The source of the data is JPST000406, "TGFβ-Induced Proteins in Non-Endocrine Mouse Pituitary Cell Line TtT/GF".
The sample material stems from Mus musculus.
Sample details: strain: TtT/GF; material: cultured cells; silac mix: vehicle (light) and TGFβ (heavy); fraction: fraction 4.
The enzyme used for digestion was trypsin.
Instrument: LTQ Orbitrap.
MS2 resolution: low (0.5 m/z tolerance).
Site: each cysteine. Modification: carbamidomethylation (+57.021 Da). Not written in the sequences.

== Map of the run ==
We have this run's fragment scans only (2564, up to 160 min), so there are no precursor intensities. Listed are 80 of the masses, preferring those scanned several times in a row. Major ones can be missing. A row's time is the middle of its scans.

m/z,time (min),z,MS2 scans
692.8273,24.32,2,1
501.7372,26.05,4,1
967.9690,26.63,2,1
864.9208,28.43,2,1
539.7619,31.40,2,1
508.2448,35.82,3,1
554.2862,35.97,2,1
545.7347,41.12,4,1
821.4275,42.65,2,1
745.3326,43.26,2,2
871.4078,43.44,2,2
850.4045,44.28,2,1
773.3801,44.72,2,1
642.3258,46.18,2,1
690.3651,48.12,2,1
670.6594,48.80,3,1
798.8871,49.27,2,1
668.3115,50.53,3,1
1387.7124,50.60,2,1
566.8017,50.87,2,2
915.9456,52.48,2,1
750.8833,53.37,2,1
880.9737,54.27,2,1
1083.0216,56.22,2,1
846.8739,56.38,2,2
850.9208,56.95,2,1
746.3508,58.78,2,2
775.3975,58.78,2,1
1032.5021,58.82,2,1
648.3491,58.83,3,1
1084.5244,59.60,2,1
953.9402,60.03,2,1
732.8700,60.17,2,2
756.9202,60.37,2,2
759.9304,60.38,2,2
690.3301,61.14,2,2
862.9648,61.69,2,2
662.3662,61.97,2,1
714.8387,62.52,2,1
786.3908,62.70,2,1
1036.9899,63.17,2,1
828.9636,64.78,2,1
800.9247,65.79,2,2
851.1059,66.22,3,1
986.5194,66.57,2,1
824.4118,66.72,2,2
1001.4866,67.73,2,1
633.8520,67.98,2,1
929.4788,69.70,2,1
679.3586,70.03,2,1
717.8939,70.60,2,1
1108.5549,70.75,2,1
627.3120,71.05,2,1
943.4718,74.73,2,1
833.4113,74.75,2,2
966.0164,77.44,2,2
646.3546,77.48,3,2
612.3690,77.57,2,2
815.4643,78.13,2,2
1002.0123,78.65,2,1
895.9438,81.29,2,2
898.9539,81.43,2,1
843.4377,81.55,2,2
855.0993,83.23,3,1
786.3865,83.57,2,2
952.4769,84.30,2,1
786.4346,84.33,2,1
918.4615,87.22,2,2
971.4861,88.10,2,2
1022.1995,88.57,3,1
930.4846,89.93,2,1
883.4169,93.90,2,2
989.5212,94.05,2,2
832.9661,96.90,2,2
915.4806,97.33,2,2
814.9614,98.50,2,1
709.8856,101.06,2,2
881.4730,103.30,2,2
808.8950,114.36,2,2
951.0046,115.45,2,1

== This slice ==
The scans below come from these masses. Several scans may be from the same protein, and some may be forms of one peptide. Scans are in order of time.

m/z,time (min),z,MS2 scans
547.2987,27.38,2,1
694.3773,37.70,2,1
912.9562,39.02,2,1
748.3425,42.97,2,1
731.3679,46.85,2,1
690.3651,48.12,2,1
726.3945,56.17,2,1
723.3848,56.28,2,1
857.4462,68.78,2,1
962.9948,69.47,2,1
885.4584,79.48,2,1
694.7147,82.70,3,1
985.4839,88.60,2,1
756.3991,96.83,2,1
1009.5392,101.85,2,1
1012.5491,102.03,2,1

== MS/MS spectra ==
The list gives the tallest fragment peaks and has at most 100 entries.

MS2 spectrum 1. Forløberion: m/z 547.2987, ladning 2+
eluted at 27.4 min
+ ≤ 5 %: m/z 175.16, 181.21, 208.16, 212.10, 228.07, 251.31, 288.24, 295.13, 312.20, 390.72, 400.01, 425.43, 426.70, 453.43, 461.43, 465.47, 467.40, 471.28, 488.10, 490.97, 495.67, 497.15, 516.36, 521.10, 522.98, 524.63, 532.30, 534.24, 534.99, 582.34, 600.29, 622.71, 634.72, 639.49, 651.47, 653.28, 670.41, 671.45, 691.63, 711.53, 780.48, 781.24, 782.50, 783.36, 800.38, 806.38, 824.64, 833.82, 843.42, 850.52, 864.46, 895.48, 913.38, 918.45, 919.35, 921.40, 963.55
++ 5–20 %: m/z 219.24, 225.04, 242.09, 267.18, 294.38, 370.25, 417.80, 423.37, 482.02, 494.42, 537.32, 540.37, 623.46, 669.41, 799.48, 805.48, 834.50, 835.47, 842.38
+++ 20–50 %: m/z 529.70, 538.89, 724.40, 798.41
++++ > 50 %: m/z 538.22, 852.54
Annotation: 294.38 = y2 +LR[Label:13C(6)] | 423.37 = y3 +E | 494.42 = y4 +A | 623.46 = y5 +E | 724.40 = y6 +T | 852.54 = y7 +Q | 490.97 = y8(2+) +Q | 242.09 = b2 +LQ | 370.25 = b3 +Q | 471.28 = b4 +T | 600.29 = b5 +E | 671.45 = b6 +A | 834.50 = y7-H2O | 582.34 = b5-H2O | 782.50 = b7-H2O | 538.22 = precursor-H2O(2+)
Proposed peptide: LQQTEAELR[Label:13C(6)]
Confidence: 99%

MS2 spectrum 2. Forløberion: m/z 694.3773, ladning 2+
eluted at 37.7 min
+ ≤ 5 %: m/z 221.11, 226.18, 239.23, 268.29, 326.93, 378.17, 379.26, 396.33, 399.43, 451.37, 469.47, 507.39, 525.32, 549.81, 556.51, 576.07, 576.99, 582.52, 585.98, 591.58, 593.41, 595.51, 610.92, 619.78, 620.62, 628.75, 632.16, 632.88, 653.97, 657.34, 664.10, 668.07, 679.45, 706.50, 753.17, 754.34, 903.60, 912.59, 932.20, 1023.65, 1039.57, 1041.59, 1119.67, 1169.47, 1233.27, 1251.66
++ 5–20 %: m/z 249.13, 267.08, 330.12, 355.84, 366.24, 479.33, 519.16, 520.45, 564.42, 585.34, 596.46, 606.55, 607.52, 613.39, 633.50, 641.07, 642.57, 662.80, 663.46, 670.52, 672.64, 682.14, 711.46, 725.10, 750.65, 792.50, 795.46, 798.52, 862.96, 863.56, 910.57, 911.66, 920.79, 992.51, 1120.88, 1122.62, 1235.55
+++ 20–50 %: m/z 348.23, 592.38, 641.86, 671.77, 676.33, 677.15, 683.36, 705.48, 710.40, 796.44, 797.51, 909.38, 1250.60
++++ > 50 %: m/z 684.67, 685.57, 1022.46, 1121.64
Annotation: 396.33 = y3 +QDK[Label:13C(6)] | 525.32 = y4 +E | 596.46 = y5 +A | 683.36 = y6 +S | 796.44 = y7 +I | 909.38 = y8 +L | 1022.46 = y9 +L | 1121.64 = y10 +V | 1250.60 = y11 +E | 267.08 = b2 +HE | 366.24 = b3 +V | 479.33 = b4 +L | 592.38 = b5 +L | 705.48 = b6 +I | 792.50 = b7 +S | 863.56 = b8 +A | 992.51 = b9 +E | 1235.55 = b11 +QD | 378.17 = y3-H2O | 379.26 = y3-NH3 | 249.13 = b2-H2O | 348.23 = b3-H2O | 239.23 = a2 | 451.37 = a4 | 564.42 = a5 | 685.57 = precursor-H2O(2+) | 593.41 = b5 iso1 | 706.50 = b6 iso1 | 797.51 = y7 iso1 | 910.57 = y8 iso1 | 1023.65 = y9 iso1 | 1122.62 = y10 iso1 | 1251.66 = y11 iso1
Proposed peptide: HEVLLISAEQDK[Label:13C(6)]
Confidence: 99%

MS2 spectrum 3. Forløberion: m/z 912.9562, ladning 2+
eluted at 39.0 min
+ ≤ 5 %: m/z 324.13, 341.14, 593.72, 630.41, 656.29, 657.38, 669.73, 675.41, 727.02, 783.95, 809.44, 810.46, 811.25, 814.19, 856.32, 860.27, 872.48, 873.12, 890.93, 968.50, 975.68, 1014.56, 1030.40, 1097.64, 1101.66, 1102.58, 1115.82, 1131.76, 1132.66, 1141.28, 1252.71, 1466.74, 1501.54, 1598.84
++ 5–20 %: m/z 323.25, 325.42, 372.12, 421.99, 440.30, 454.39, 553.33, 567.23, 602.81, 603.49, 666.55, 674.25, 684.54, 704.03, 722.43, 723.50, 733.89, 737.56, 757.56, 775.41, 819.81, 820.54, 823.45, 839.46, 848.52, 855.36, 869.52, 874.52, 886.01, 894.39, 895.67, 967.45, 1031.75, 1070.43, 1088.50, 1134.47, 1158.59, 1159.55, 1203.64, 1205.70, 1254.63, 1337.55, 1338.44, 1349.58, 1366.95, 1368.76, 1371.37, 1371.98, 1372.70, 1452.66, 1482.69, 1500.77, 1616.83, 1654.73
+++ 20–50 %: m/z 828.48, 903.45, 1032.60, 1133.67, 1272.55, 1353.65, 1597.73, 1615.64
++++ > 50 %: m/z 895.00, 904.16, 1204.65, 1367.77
Annotation: 454.39 = y4 | 553.33 = y5 +V | 666.55 = y6 +L | 737.56 = y7 +A | 874.52 = y8 +H | 975.68 = y9 +T | 1032.60 = y10 +G | 1133.67 = y11 +T | 1204.65 = y12 +A | 602.81 = y12(2+) | 1367.77 = y13 +Y | 684.54 = y13(2+) | 1466.74 = y14 +V | 733.89 = y14(2+) | 848.52 = y17(2+) +GAT | 1088.50 = b11 | 1159.55 = b12 +A | 1272.55 = b13 +L | 1500.77 = b15 +VE | 1615.64 = b16 +D | 1014.56 = y10-H2O | 839.46 = y17-H2O(2+) | 341.14 = b4-H2O | 440.30 = b5-H2O | 674.25 = b7-H2O | 775.41 = b8-H2O | 1254.63 = b13-H2O | 1353.65 = b14-H2O | 1482.69 = b15-H2O | 1597.73 = b16-H2O | 1654.73 = b17-H2O | 904.16 = precursor-H2O(2+) | 675.41 = b7-H2O iso1 | 1134.47 = y11 iso1 | 1205.70 = y12 iso1 | 1368.76 = y13 iso1 | 1598.84 = b16-H2O iso1 | 1616.83 = b16 iso1
Proposed peptide: EGATVYATGTHALVEDGK[Label:13C(6)]
Confidence: 99%

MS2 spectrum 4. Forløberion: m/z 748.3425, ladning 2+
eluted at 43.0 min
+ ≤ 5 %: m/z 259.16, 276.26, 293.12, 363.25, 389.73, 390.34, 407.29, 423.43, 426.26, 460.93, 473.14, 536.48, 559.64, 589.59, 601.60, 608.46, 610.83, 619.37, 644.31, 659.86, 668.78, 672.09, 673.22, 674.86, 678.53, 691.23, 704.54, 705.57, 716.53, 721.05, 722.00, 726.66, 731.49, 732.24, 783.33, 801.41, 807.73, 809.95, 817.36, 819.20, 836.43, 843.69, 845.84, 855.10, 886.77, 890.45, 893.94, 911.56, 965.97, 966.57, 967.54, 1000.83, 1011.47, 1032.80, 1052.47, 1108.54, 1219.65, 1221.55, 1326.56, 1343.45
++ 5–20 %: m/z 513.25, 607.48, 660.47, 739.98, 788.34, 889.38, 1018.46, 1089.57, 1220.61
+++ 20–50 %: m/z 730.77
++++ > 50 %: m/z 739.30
Annotation: 426.26 = y4 | 513.25 = y5 +S | 660.47 = y6 +F | 788.34 = y7 +Q | 889.38 = y8 +T | 1018.46 = y9 +E | 1089.57 = y10 +A | 1220.61 = y11 +M | 407.29 = b3 +QFM | 607.48 = b5 +AE | 390.34 = b3-NH3 | 966.57 = b8-NH3 | 739.30 = precursor-H2O(2+) | 608.46 = b5 iso1 | 890.45 = y8 iso1 | 967.54 = b8-NH3 iso1 | 1221.55 = y11 iso1
Proposed peptide: QFMAETQFSSGEK[Label:13C(6)]
Confidence: 99%

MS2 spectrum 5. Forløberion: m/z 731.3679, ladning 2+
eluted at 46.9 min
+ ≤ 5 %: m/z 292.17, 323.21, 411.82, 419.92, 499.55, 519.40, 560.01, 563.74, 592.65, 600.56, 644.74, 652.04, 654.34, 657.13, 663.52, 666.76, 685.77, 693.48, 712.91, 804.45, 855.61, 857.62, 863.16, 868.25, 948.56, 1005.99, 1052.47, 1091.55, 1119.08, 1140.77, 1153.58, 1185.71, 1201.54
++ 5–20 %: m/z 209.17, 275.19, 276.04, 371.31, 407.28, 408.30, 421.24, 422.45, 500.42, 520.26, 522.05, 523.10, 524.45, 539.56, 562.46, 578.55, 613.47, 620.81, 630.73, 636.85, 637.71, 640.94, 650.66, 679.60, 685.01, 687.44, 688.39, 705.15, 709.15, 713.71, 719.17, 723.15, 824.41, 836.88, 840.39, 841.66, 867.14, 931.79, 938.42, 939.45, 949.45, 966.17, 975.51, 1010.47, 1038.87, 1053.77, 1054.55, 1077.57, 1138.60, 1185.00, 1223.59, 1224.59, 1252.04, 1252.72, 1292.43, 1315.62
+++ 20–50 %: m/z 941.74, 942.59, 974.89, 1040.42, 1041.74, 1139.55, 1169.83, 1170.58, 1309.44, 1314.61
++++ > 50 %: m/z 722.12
Annotation: 371.31 = y3 +FAK[Label:13C(6)] | 500.42 = y4 +E | 613.47 = y5 +L | 841.66 = y7 +NN | 942.59 = y8 +T | 1041.74 = y9 +V | 1170.58 = y10 +E | 292.17 = b2 +YQ | 421.24 = b3 +E | 520.26 = b4 +V | 1091.55 = b9 | 1309.44 = b11 +FA | 824.41 = y7-NH3 | 1153.58 = y10-NH3 | 275.19 = b2-NH3 | 722.12 = precursor-H2O(2+)
Proposed peptide: YQEVTNNLEFAK[Label:13C(6)]
Confidence: 99%

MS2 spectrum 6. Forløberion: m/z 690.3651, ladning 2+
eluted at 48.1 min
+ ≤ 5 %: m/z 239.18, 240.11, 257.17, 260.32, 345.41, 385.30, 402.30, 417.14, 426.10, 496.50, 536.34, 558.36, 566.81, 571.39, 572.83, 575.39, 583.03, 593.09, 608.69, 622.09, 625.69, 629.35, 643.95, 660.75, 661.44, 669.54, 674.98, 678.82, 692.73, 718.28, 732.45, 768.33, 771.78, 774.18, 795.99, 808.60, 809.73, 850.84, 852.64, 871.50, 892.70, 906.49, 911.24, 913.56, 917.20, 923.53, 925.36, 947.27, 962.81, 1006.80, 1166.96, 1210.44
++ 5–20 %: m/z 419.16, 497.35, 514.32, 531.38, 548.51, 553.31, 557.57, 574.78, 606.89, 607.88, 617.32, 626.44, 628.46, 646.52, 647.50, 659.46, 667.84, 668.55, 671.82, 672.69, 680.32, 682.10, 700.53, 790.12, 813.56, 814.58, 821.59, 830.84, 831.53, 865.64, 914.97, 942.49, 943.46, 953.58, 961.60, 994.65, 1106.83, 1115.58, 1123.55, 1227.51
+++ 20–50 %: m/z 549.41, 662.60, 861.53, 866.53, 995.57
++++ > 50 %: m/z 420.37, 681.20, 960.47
Annotation: 420.37 = y4 | 549.41 = y5 +E | 662.60 = y6 +L | 866.53 = y8 +GF | 995.57 = y9 +E | 257.17 = b3 +AGQ | 385.30 = b4 +Q | 514.32 = b5 +E | 571.39 = b6 +G | 831.53 = b8 +FL | 960.47 = b9 +E | 402.30 = y4-H2O | 531.38 = y5-H2O | 239.18 = b3-H2O | 497.35 = b5-NH3 | 553.31 = b6-H2O | 813.56 = b8-H2O | 942.49 = b9-H2O | 681.20 = precursor-H2O(2+) | 961.60 = b9 iso1
Proposed peptide: AGQQEGFLEPGLK[Label:13C(6)]
Confidence: 99%

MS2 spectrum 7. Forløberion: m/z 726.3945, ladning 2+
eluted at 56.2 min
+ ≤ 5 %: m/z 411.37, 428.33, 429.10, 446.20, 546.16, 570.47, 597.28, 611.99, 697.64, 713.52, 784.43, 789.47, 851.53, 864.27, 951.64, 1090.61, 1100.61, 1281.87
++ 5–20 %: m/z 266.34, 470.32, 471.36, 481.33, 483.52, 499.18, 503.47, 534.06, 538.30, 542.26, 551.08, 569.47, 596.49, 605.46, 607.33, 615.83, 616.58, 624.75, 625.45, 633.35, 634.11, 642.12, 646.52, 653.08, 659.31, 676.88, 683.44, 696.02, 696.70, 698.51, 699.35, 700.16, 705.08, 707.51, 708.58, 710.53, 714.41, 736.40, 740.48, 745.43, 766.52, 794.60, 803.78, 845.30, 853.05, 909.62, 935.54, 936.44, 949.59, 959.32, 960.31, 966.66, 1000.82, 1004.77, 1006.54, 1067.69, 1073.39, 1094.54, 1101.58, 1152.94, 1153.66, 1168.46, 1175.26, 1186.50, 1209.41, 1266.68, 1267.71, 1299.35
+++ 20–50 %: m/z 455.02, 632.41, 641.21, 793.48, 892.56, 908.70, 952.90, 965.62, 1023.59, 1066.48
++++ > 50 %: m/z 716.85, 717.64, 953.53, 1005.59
Annotation: 266.34 = y2 +IK[Label:13C(6)] | 607.33 = y5 +DLI | 736.40 = y6 +E | 793.48 = y7 +G | 953.53 = y8 +C | 1066.48 = y9 +L | 534.06 = y9(2+) | 1153.66 = y10 +S | 676.88 = y12(2+) +AQ | 499.18 = b5 | 659.31 = b6 +C | 845.30 = b8 +GE | 1073.39 = b10 +DL | 1186.50 = b11 +I | 935.54 = y8-H2O | 936.44 = y8-NH3 | 481.33 = b5-H2O | 1168.46 = b11-H2O | 641.21 = y11(2+) or b6-H2O | 794.60 = y7 iso1
Proposed peptide: VAQSLCGEDLIIK[Label:13C(6)]
Confidence: 99%

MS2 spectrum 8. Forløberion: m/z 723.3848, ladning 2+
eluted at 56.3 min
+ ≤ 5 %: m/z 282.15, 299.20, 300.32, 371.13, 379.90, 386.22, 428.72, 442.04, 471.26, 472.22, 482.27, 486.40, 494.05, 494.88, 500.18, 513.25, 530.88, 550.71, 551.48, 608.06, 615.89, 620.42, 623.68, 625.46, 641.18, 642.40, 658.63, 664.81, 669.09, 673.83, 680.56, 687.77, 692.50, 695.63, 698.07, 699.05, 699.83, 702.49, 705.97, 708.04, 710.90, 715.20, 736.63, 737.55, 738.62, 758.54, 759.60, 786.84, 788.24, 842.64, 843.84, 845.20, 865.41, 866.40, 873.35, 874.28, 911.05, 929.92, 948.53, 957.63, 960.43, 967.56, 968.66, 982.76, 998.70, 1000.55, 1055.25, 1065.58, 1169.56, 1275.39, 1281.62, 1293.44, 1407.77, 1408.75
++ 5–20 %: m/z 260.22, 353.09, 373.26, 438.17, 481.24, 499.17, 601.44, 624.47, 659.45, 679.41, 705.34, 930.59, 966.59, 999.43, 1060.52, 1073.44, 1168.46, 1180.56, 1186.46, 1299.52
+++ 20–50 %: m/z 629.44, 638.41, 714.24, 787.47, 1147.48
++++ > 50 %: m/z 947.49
Against scan 7, this peptide measures about 6.02 Da lighter. Recurring here: scan 7's b5, b6, b8, b10 and b11. Shifted by that mass: scan 7's y2 to 260.22, y5 to 601.44, y7 to 787.47, y8 to 947.49, y9 to 1060.52.
Annotation: 260.22 = y2 +IK | 373.26 = y3 +I | 486.40 = y4 +L | 601.44 = y5 +D | 787.47 = y7 +GE | 947.49 = y8 +C | 1060.52 = y9 +L | 530.88 = y9(2+) | 1147.48 = y10 +S | 638.41 = y11(2+) +Q | 673.83 = y12(2+) +A | 299.20 = b3 +VAQ | 499.17 = b5 +SL | 659.45 = b6 +C | 845.20 = b8 +GE | 960.43 = b9 +D | 1073.44 = b10 +L | 1186.46 = b11 +I | 1299.52 = b12 +I | 930.59 = y8-NH3 | 629.44 = y11-H2O(2+) | 282.15 = b3-NH3 | 481.24 = b5-H2O | 641.18 = b6-H2O | 1168.46 = b11-H2O | 1281.62 = b12-H2O | 471.26 = a5 | 714.24 = precursor-H2O(2+) | 500.18 = b5 iso1 | 948.53 = y8 iso1
Proposed peptide: VAQSLCGEDLIIK
Confidence: 99%

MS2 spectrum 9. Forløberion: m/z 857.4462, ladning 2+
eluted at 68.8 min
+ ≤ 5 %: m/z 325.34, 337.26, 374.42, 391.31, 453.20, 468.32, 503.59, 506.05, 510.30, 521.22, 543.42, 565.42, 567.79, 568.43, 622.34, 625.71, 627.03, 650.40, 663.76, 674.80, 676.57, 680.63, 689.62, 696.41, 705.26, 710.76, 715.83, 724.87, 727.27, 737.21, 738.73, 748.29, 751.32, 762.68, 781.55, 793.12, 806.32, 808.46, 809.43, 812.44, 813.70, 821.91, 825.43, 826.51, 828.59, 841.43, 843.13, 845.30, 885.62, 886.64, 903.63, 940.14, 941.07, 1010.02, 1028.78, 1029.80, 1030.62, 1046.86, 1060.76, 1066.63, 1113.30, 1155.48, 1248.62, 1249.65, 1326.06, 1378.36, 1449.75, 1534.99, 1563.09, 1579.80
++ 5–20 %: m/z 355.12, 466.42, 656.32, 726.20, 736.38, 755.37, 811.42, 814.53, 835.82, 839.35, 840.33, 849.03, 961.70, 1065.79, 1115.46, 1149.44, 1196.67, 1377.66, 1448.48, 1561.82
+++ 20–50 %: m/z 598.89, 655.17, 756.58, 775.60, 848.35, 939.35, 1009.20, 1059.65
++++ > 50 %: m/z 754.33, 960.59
Annotation: 337.26 = y3 +ALK[Label:13C(6)] | 466.42 = y4 +E | 565.42 = y5 +V | 775.60 = y7 +PI | 903.63 = y8 +Q | 960.59 = y9 +G | 1059.65 = y10 +V | 1196.67 = y11 +H | 598.89 = y11(2+) | 756.58 = y13(2+) +WE | 655.17 = b5 | 754.33 = b6 +V | 811.42 = b7 +G | 939.35 = b8 +Q | 1149.44 = b10 +PI | 1248.62 = b11 +V | 1377.66 = b12 +E | 1448.48 = b13 +A | 1561.82 = b14 +L | 885.62 = y8-H2O | 736.38 = b6-H2O | 726.20 = a6 | 848.35 = precursor-H2O(2+) | 656.32 = b5 iso1 | 755.37 = b6 iso1 | 812.44 = b7 iso1 | 961.70 = y9 iso1 | 1060.76 = y10 iso1 | 1249.65 = b11 iso1
Proposed peptide: SDWEHVGQPIVEALK[Label:13C(6)]
Confidence: 99%

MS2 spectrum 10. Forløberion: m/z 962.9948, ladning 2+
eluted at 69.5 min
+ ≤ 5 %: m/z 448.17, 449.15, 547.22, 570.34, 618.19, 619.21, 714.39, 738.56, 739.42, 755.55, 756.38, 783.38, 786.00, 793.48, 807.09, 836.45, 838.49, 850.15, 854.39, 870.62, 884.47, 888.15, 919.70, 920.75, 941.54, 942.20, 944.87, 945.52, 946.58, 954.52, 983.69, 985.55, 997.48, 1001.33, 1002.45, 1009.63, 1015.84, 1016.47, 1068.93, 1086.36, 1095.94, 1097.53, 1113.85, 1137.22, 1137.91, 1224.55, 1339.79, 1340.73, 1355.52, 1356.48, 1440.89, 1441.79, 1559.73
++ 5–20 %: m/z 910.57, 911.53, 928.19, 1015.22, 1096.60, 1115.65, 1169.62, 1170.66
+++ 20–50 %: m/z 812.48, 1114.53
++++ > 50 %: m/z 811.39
Annotation: 570.34 = y5 | 714.39 = y7 +GS | 811.39 = y8 +P | 910.57 = y9 +V | 1009.63 = y10 +V | 1169.62 = y11 +C | 1339.79 = y13 +GI | 850.15 = y16(2+) +EET | 756.38 = b7 | 1114.53 = b10 +CVV | 793.48 = y8-H2O | 997.48 = b9-H2O | 1096.60 = b10-H2O | 812.48 = y8 iso1 | 911.53 = y9 iso1 | 1097.53 = b10-H2O iso1 | 1115.65 = b10 iso1 | 1170.66 = y11 iso1 | 1340.73 = y13 iso1
Proposed peptide: LLEETGICVVPGSGFGQR[Label:13C(6)]
Confidence: 99%

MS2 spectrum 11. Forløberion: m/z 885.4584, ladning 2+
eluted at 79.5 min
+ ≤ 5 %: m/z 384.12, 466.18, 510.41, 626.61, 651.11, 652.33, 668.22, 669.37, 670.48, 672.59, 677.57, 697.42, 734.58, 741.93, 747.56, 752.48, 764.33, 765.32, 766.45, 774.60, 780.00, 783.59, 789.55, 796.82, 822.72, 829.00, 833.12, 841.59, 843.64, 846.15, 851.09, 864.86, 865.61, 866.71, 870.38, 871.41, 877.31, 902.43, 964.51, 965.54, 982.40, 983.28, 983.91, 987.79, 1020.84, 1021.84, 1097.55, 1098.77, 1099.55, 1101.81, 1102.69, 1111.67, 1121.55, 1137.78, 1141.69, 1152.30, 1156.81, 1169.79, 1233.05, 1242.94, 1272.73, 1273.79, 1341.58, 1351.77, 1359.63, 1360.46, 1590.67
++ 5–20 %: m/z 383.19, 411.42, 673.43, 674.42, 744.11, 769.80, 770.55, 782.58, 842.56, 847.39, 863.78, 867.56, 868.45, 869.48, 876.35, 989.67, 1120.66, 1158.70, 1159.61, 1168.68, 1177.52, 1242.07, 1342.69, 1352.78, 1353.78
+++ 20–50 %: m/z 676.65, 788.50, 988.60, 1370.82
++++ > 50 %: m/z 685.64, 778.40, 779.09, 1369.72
Annotation: 411.42 = y3 +TER[Label:13C(6)] | 510.41 = y4 +V | 673.43 = y5 +Y | 788.50 = y6 +D | 988.60 = y8 +TV | 1158.70 = y10 +GL | 1272.73 = y11 +N | 1369.72 = y12 +P | 685.64 = y12(2+) | 778.40 = y13(2+) +W | 669.37 = b6 | 782.58 = b7 +L | 1097.55 = b10 +TVD | 1141.69 = y10-NH3 | 1351.77 = y12-H2O | 1352.78 = y12-NH3 | 676.65 = y12-H2O(2+) | 383.19 = b3-H2O | 865.61 = b8-H2O | 964.51 = b9-H2O | 1342.69 = b12-NH3 | 384.12 = b3-H2O iso1 | 674.42 = y5 iso1 | 783.59 = b7 iso1 | 789.55 = y6 iso1 | 989.67 = y8 iso1 | 1159.61 = y10 iso1 | 1273.79 = y11 iso1 | 1353.78 = y12-NH3 iso1 | 1370.82 = y12 iso1
Proposed peptide: ITWPNGLTVDYVTER[Label:13C(6)]
Confidence: 99%

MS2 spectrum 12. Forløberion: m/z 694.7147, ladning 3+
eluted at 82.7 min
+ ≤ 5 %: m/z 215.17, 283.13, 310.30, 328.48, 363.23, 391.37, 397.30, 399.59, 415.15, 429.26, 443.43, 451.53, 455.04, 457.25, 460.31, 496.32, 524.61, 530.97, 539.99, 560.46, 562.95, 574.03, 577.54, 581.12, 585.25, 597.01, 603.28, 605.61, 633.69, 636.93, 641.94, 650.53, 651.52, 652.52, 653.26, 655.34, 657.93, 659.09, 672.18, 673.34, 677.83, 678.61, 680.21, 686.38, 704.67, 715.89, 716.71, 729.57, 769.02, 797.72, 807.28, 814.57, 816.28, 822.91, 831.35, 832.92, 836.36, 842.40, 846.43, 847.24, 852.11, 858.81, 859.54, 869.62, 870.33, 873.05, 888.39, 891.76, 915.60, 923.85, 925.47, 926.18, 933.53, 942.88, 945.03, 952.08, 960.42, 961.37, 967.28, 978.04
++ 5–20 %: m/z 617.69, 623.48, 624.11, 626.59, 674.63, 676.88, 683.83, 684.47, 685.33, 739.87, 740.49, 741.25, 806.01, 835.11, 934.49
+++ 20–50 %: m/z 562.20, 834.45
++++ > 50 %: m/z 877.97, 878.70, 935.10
Annotation: 391.37 = y3 +PLR[Label:13C(6)] | 562.20 = y10(2+) | 626.59 = y11(2+) +E | 683.83 = y12(2+) +D | 740.49 = y13(2+) +I | 806.01 = y14(2+) +M | 834.45 = y15(2+) +G | 877.97 = y16(2+) +S | 934.49 = y17(2+) +I | 623.48 = y17(3+) | 215.17 = b2 +TL | 603.28 = b6 | 831.35 = b8 +ID
Proposed peptide: TLISGMIDEPHAIVVDPLR[Label:13C(6)]
Confidence: 99%

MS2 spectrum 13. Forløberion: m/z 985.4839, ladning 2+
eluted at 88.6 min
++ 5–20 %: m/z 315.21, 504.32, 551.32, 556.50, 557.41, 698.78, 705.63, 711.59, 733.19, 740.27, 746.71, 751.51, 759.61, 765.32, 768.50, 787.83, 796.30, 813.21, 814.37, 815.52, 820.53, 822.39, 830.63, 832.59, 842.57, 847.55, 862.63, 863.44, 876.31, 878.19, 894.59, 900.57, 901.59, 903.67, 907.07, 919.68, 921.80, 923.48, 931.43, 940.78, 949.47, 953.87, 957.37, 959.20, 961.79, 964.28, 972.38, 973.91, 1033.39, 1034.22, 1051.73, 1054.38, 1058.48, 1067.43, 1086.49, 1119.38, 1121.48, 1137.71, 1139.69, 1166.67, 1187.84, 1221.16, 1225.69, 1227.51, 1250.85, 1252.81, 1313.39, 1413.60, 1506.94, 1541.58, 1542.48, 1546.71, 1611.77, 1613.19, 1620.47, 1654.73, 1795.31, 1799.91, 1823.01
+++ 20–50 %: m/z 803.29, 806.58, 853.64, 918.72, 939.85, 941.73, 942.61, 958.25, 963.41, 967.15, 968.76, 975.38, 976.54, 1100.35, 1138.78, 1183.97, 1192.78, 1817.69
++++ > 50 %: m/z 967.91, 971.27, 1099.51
Annotation: 557.41 = y4 | 1252.81 = y10 | 1611.77 = y13 +TEE | 806.58 = y13(2+) | 1413.60 = b12 | 1541.58 = b13 +Q | 1654.73 = b14 +L | 1817.69 = b15 +Y | 813.21 = b7-H2O | 1033.39 = b9-H2O | 1799.91 = b15-H2O | 803.29 = a7 | 1542.48 = b13 iso1
Proposed peptide: NMLTEELYGNTFQLYK[Label:13C(6)]
Confidence: 99%

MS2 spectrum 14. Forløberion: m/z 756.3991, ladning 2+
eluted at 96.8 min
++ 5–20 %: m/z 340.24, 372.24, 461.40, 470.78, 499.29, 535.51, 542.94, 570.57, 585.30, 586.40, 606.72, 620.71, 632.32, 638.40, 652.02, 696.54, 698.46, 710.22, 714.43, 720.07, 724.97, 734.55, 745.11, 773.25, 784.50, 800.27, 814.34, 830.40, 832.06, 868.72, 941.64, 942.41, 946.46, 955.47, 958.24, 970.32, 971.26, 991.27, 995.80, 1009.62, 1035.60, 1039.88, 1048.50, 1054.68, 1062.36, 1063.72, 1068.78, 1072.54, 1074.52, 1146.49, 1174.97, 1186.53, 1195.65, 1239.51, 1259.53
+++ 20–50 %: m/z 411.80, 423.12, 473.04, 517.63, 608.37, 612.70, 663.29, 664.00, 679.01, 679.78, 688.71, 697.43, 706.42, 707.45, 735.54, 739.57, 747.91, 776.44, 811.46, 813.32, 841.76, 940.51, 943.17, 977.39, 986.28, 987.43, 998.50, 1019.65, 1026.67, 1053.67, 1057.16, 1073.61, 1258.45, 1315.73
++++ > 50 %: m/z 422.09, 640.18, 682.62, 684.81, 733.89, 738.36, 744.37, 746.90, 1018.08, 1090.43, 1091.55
Annotation: 422.09 = y4 | 682.62 = y6 +FL | 813.32 = y7 +M | 942.41 = y8 +E | 1073.61 = y9 +M | 1186.53 = y10 +L | 1315.73 = y11 +E | 830.40 = b7 | 977.39 = b8 +F | 1090.43 = b9 +L | 1258.45 = b11 +PA | 814.34 = y7 iso1 | 1074.52 = y9 iso1 | 1259.53 = b11 iso1
Proposed peptide: VPELMEMFLPATK[Label:13C(6)]
Confidence: 99%

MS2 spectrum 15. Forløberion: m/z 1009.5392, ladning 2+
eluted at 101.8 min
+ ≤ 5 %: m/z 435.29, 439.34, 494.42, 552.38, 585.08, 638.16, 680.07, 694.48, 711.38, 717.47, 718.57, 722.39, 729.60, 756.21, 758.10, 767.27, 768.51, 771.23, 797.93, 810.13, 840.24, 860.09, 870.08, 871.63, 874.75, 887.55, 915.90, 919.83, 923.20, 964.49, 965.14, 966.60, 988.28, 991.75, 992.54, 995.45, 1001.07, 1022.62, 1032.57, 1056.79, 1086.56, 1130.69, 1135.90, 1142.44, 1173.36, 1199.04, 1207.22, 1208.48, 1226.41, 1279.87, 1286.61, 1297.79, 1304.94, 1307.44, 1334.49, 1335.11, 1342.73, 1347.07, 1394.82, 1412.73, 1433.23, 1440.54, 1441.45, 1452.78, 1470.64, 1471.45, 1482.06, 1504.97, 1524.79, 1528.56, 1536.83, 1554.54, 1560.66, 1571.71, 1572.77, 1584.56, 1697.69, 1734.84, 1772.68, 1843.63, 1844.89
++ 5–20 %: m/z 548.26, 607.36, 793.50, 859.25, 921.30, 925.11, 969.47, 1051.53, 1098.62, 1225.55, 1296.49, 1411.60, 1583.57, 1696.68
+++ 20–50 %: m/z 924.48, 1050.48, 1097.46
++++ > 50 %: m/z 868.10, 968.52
Annotation: 435.29 = y3 +LFR | 548.26 = y4 +L | 711.38 = y5 +Y | 968.52 = y7 +PC | 1097.46 = y8 +E | 1225.55 = y9 +Q | 1296.49 = y10 +A | 1411.60 = y11 +D | 1524.79 = y12 +L | 1734.84 = y14 +PL | 868.10 = y14(2+) | 924.48 = y15(2+) +L | 607.36 = b6 | 793.50 = b8 +DA | 921.30 = b9 +Q | 1050.48 = b10 +E | 1470.64 = b13 +PCY | 1208.48 = y9-NH3 | 1130.69 = b11-NH3 | 969.47 = y7 iso1 | 1051.53 = b10 iso1 | 1098.62 = y8 iso1 | 1226.41 = y9 iso1 | 1412.73 = y11 iso1 | 1471.45 = b13 iso1
Proposed peptide: AVLPLLDAQEPCYLLFR
Confidence: 99%

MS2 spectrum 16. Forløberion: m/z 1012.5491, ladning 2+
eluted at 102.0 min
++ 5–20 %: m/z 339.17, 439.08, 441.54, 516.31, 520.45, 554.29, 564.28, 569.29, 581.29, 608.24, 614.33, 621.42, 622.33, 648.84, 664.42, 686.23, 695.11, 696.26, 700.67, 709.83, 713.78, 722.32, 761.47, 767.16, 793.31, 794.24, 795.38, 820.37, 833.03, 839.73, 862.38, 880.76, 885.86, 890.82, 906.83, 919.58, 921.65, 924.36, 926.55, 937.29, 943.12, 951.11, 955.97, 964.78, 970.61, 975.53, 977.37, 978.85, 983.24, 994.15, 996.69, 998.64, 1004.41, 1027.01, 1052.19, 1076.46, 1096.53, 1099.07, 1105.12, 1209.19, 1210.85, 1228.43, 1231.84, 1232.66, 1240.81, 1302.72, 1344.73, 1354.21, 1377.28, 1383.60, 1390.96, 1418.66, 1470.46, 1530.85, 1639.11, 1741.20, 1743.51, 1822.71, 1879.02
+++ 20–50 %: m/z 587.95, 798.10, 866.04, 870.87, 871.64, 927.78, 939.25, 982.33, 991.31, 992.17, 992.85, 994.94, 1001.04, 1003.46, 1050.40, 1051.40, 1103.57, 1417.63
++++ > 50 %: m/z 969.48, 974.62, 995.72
Against scan 15, the neutral mass is about 6.02 Da heavier. Shared peaks include that scan's b9. Shifted by that mass: scan 15's y3 to 441.54, y4 to 554.29, y7 to 974.62, y8 to 1103.57, y9 to 1231.84.
Annotation: 441.54 = y3 +LFR[Label:13C(6)] | 554.29 = y4 +L | 974.62 = y7 +PCY | 1103.57 = y8 +E | 1231.84 = y9 +Q | 1302.72 = y10 +A | 1417.63 = y11 +D | 709.83 = y11(2+) | 1530.85 = y12 +L | 927.78 = y15(2+) +LPL | 722.32 = b7 | 921.65 = b9 +AQ | 1003.46 = precursor-H2O(2+) | 975.53 = y7 iso1 | 1232.66 = y9 iso1 | 1418.66 = y11 iso1
Proposed peptide: AVLPLLDAQEPCYLLFR[Label:13C(6)]
Confidence: 99%

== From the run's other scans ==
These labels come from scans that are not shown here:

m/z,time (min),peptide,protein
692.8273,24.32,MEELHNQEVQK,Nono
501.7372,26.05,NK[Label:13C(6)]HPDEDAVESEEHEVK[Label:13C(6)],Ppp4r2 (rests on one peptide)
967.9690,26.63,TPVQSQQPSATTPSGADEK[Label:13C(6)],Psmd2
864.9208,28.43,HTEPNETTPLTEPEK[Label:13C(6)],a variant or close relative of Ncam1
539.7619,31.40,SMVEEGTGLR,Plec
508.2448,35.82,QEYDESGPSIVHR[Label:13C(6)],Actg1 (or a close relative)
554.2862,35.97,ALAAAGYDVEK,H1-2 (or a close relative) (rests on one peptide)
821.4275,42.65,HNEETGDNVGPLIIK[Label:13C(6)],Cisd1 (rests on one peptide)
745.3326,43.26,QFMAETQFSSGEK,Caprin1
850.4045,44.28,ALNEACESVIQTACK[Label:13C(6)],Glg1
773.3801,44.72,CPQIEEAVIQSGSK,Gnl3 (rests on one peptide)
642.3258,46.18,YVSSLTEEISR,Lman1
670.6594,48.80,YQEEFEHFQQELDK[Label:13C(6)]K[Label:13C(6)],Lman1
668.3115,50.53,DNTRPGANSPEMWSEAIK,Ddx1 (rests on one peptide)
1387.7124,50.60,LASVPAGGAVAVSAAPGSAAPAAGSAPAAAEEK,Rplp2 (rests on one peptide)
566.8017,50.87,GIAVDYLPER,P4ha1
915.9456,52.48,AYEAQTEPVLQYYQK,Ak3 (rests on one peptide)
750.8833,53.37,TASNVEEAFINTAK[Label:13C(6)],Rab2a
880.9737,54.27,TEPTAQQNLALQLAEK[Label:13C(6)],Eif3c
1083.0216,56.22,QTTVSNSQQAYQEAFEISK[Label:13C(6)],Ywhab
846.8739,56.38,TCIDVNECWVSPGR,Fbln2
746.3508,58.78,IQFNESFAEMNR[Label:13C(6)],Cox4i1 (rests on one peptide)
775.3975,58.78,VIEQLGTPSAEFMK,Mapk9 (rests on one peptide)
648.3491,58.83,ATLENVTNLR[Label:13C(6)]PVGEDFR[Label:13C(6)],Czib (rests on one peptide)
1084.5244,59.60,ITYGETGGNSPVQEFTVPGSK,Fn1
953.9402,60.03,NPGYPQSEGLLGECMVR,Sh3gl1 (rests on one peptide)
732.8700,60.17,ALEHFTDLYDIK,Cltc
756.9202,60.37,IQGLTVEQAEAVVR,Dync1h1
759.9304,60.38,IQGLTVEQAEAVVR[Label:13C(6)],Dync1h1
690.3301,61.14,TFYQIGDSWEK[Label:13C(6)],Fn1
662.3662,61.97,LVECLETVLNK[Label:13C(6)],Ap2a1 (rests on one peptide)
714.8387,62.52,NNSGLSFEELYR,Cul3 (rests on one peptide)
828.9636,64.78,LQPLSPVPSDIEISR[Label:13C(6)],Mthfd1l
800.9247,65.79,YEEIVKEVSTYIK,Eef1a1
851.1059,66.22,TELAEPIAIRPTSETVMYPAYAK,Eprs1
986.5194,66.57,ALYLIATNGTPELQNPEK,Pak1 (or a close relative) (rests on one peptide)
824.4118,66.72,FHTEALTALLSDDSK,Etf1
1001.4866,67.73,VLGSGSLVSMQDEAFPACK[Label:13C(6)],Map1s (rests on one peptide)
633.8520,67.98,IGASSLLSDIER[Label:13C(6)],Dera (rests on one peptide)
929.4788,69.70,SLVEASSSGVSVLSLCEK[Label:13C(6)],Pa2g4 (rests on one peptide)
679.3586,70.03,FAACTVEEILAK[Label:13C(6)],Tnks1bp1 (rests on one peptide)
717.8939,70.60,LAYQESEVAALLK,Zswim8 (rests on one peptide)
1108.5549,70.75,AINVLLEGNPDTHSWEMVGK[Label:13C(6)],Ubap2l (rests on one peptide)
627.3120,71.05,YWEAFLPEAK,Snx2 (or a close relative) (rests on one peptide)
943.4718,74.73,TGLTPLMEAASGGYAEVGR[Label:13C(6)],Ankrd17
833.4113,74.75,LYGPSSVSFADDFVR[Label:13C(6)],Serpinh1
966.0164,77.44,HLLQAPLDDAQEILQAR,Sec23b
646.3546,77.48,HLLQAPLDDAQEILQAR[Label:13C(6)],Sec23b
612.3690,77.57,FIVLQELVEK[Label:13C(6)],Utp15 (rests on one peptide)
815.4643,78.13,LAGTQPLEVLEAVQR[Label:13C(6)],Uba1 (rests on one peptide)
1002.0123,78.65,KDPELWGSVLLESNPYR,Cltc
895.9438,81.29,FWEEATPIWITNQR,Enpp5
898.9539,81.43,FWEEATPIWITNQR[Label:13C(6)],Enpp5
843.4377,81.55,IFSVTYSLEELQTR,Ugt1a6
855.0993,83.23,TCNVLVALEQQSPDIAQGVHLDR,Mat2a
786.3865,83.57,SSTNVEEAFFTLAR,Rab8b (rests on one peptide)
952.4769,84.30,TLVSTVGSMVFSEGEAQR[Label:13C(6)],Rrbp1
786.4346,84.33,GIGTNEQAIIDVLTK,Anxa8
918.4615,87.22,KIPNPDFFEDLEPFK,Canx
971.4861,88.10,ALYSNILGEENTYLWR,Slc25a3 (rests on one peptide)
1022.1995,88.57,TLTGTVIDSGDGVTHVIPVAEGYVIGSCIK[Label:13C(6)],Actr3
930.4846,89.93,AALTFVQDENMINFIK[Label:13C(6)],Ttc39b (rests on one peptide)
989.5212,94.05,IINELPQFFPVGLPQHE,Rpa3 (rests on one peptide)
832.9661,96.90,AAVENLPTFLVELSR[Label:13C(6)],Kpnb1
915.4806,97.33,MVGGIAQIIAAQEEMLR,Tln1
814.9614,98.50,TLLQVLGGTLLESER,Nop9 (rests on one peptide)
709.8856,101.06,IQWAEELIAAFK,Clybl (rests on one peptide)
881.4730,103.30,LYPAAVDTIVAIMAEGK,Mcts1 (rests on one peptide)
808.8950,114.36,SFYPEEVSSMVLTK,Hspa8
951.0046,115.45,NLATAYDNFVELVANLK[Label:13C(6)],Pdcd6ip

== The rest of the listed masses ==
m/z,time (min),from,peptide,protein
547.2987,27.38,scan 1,LQQTEAELR[Label:13C(6)],Vars1
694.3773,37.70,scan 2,HEVLLISAEQDK[Label:13C(6)],Hdlbp
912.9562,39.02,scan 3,EGATVYATGTHALVEDGK[Label:13C(6)],Pycr2
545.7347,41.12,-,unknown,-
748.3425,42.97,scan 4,QFMAETQFSSGEK[Label:13C(6)],Caprin1
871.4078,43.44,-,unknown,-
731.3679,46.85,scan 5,YQEVTNNLEFAK[Label:13C(6)],Caprin1
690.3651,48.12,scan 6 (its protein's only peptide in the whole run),AGQQEGFLEPGLK[Label:13C(6)],Mia3 (rests on one peptide)
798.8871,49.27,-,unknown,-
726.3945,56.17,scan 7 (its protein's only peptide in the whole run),VAQSLCGEDLIIK[Label:13C(6)],Tardbp (rests on one peptide)
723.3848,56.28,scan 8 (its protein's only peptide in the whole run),VAQSLCGEDLIIK,Tardbp (rests on one peptide)
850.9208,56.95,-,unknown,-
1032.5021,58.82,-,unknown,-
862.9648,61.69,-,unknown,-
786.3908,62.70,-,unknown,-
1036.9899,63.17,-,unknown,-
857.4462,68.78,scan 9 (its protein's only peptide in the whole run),SDWEHVGQPIVEALK[Label:13C(6)],Gemin4 (rests on one peptide)
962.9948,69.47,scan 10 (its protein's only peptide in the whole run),LLEETGICVVPGSGFGQR[Label:13C(6)],Gpt2 (rests on one peptide)
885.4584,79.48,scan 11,ITWPNGLTVDYVTER[Label:13C(6)],Lrp1
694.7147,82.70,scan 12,TLISGMIDEPHAIVVDPLR[Label:13C(6)],Lrp1
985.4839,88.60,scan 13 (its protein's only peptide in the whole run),NMLTEELYGNTFQLYK[Label:13C(6)],Pum3 (rests on one peptide)
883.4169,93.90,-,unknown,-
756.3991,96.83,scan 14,VPELMEMFLPATK[Label:13C(6)],Ap1g1
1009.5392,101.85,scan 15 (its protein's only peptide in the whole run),AVLPLLDAQEPCYLLFR,Twf2 (rests on one peptide)
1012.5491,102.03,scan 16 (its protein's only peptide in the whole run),AVLPLLDAQEPCYLLFR[Label:13C(6)],Twf2 (rests on one peptide)

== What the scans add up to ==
- Scans 4 and 5: 2 peptides of Caprin-1 (Caprin1, Q60865). These scans cover residues 97-108 and 296-308 of its 707 residues.
- Scans 11 and 12: 2 peptides of Prolow-density lipoprotein receptor-related protein 1 (Lrp1, Q91ZX7). These scans cover residues 3189-3203 and 3995-4013 of its 4545 residues.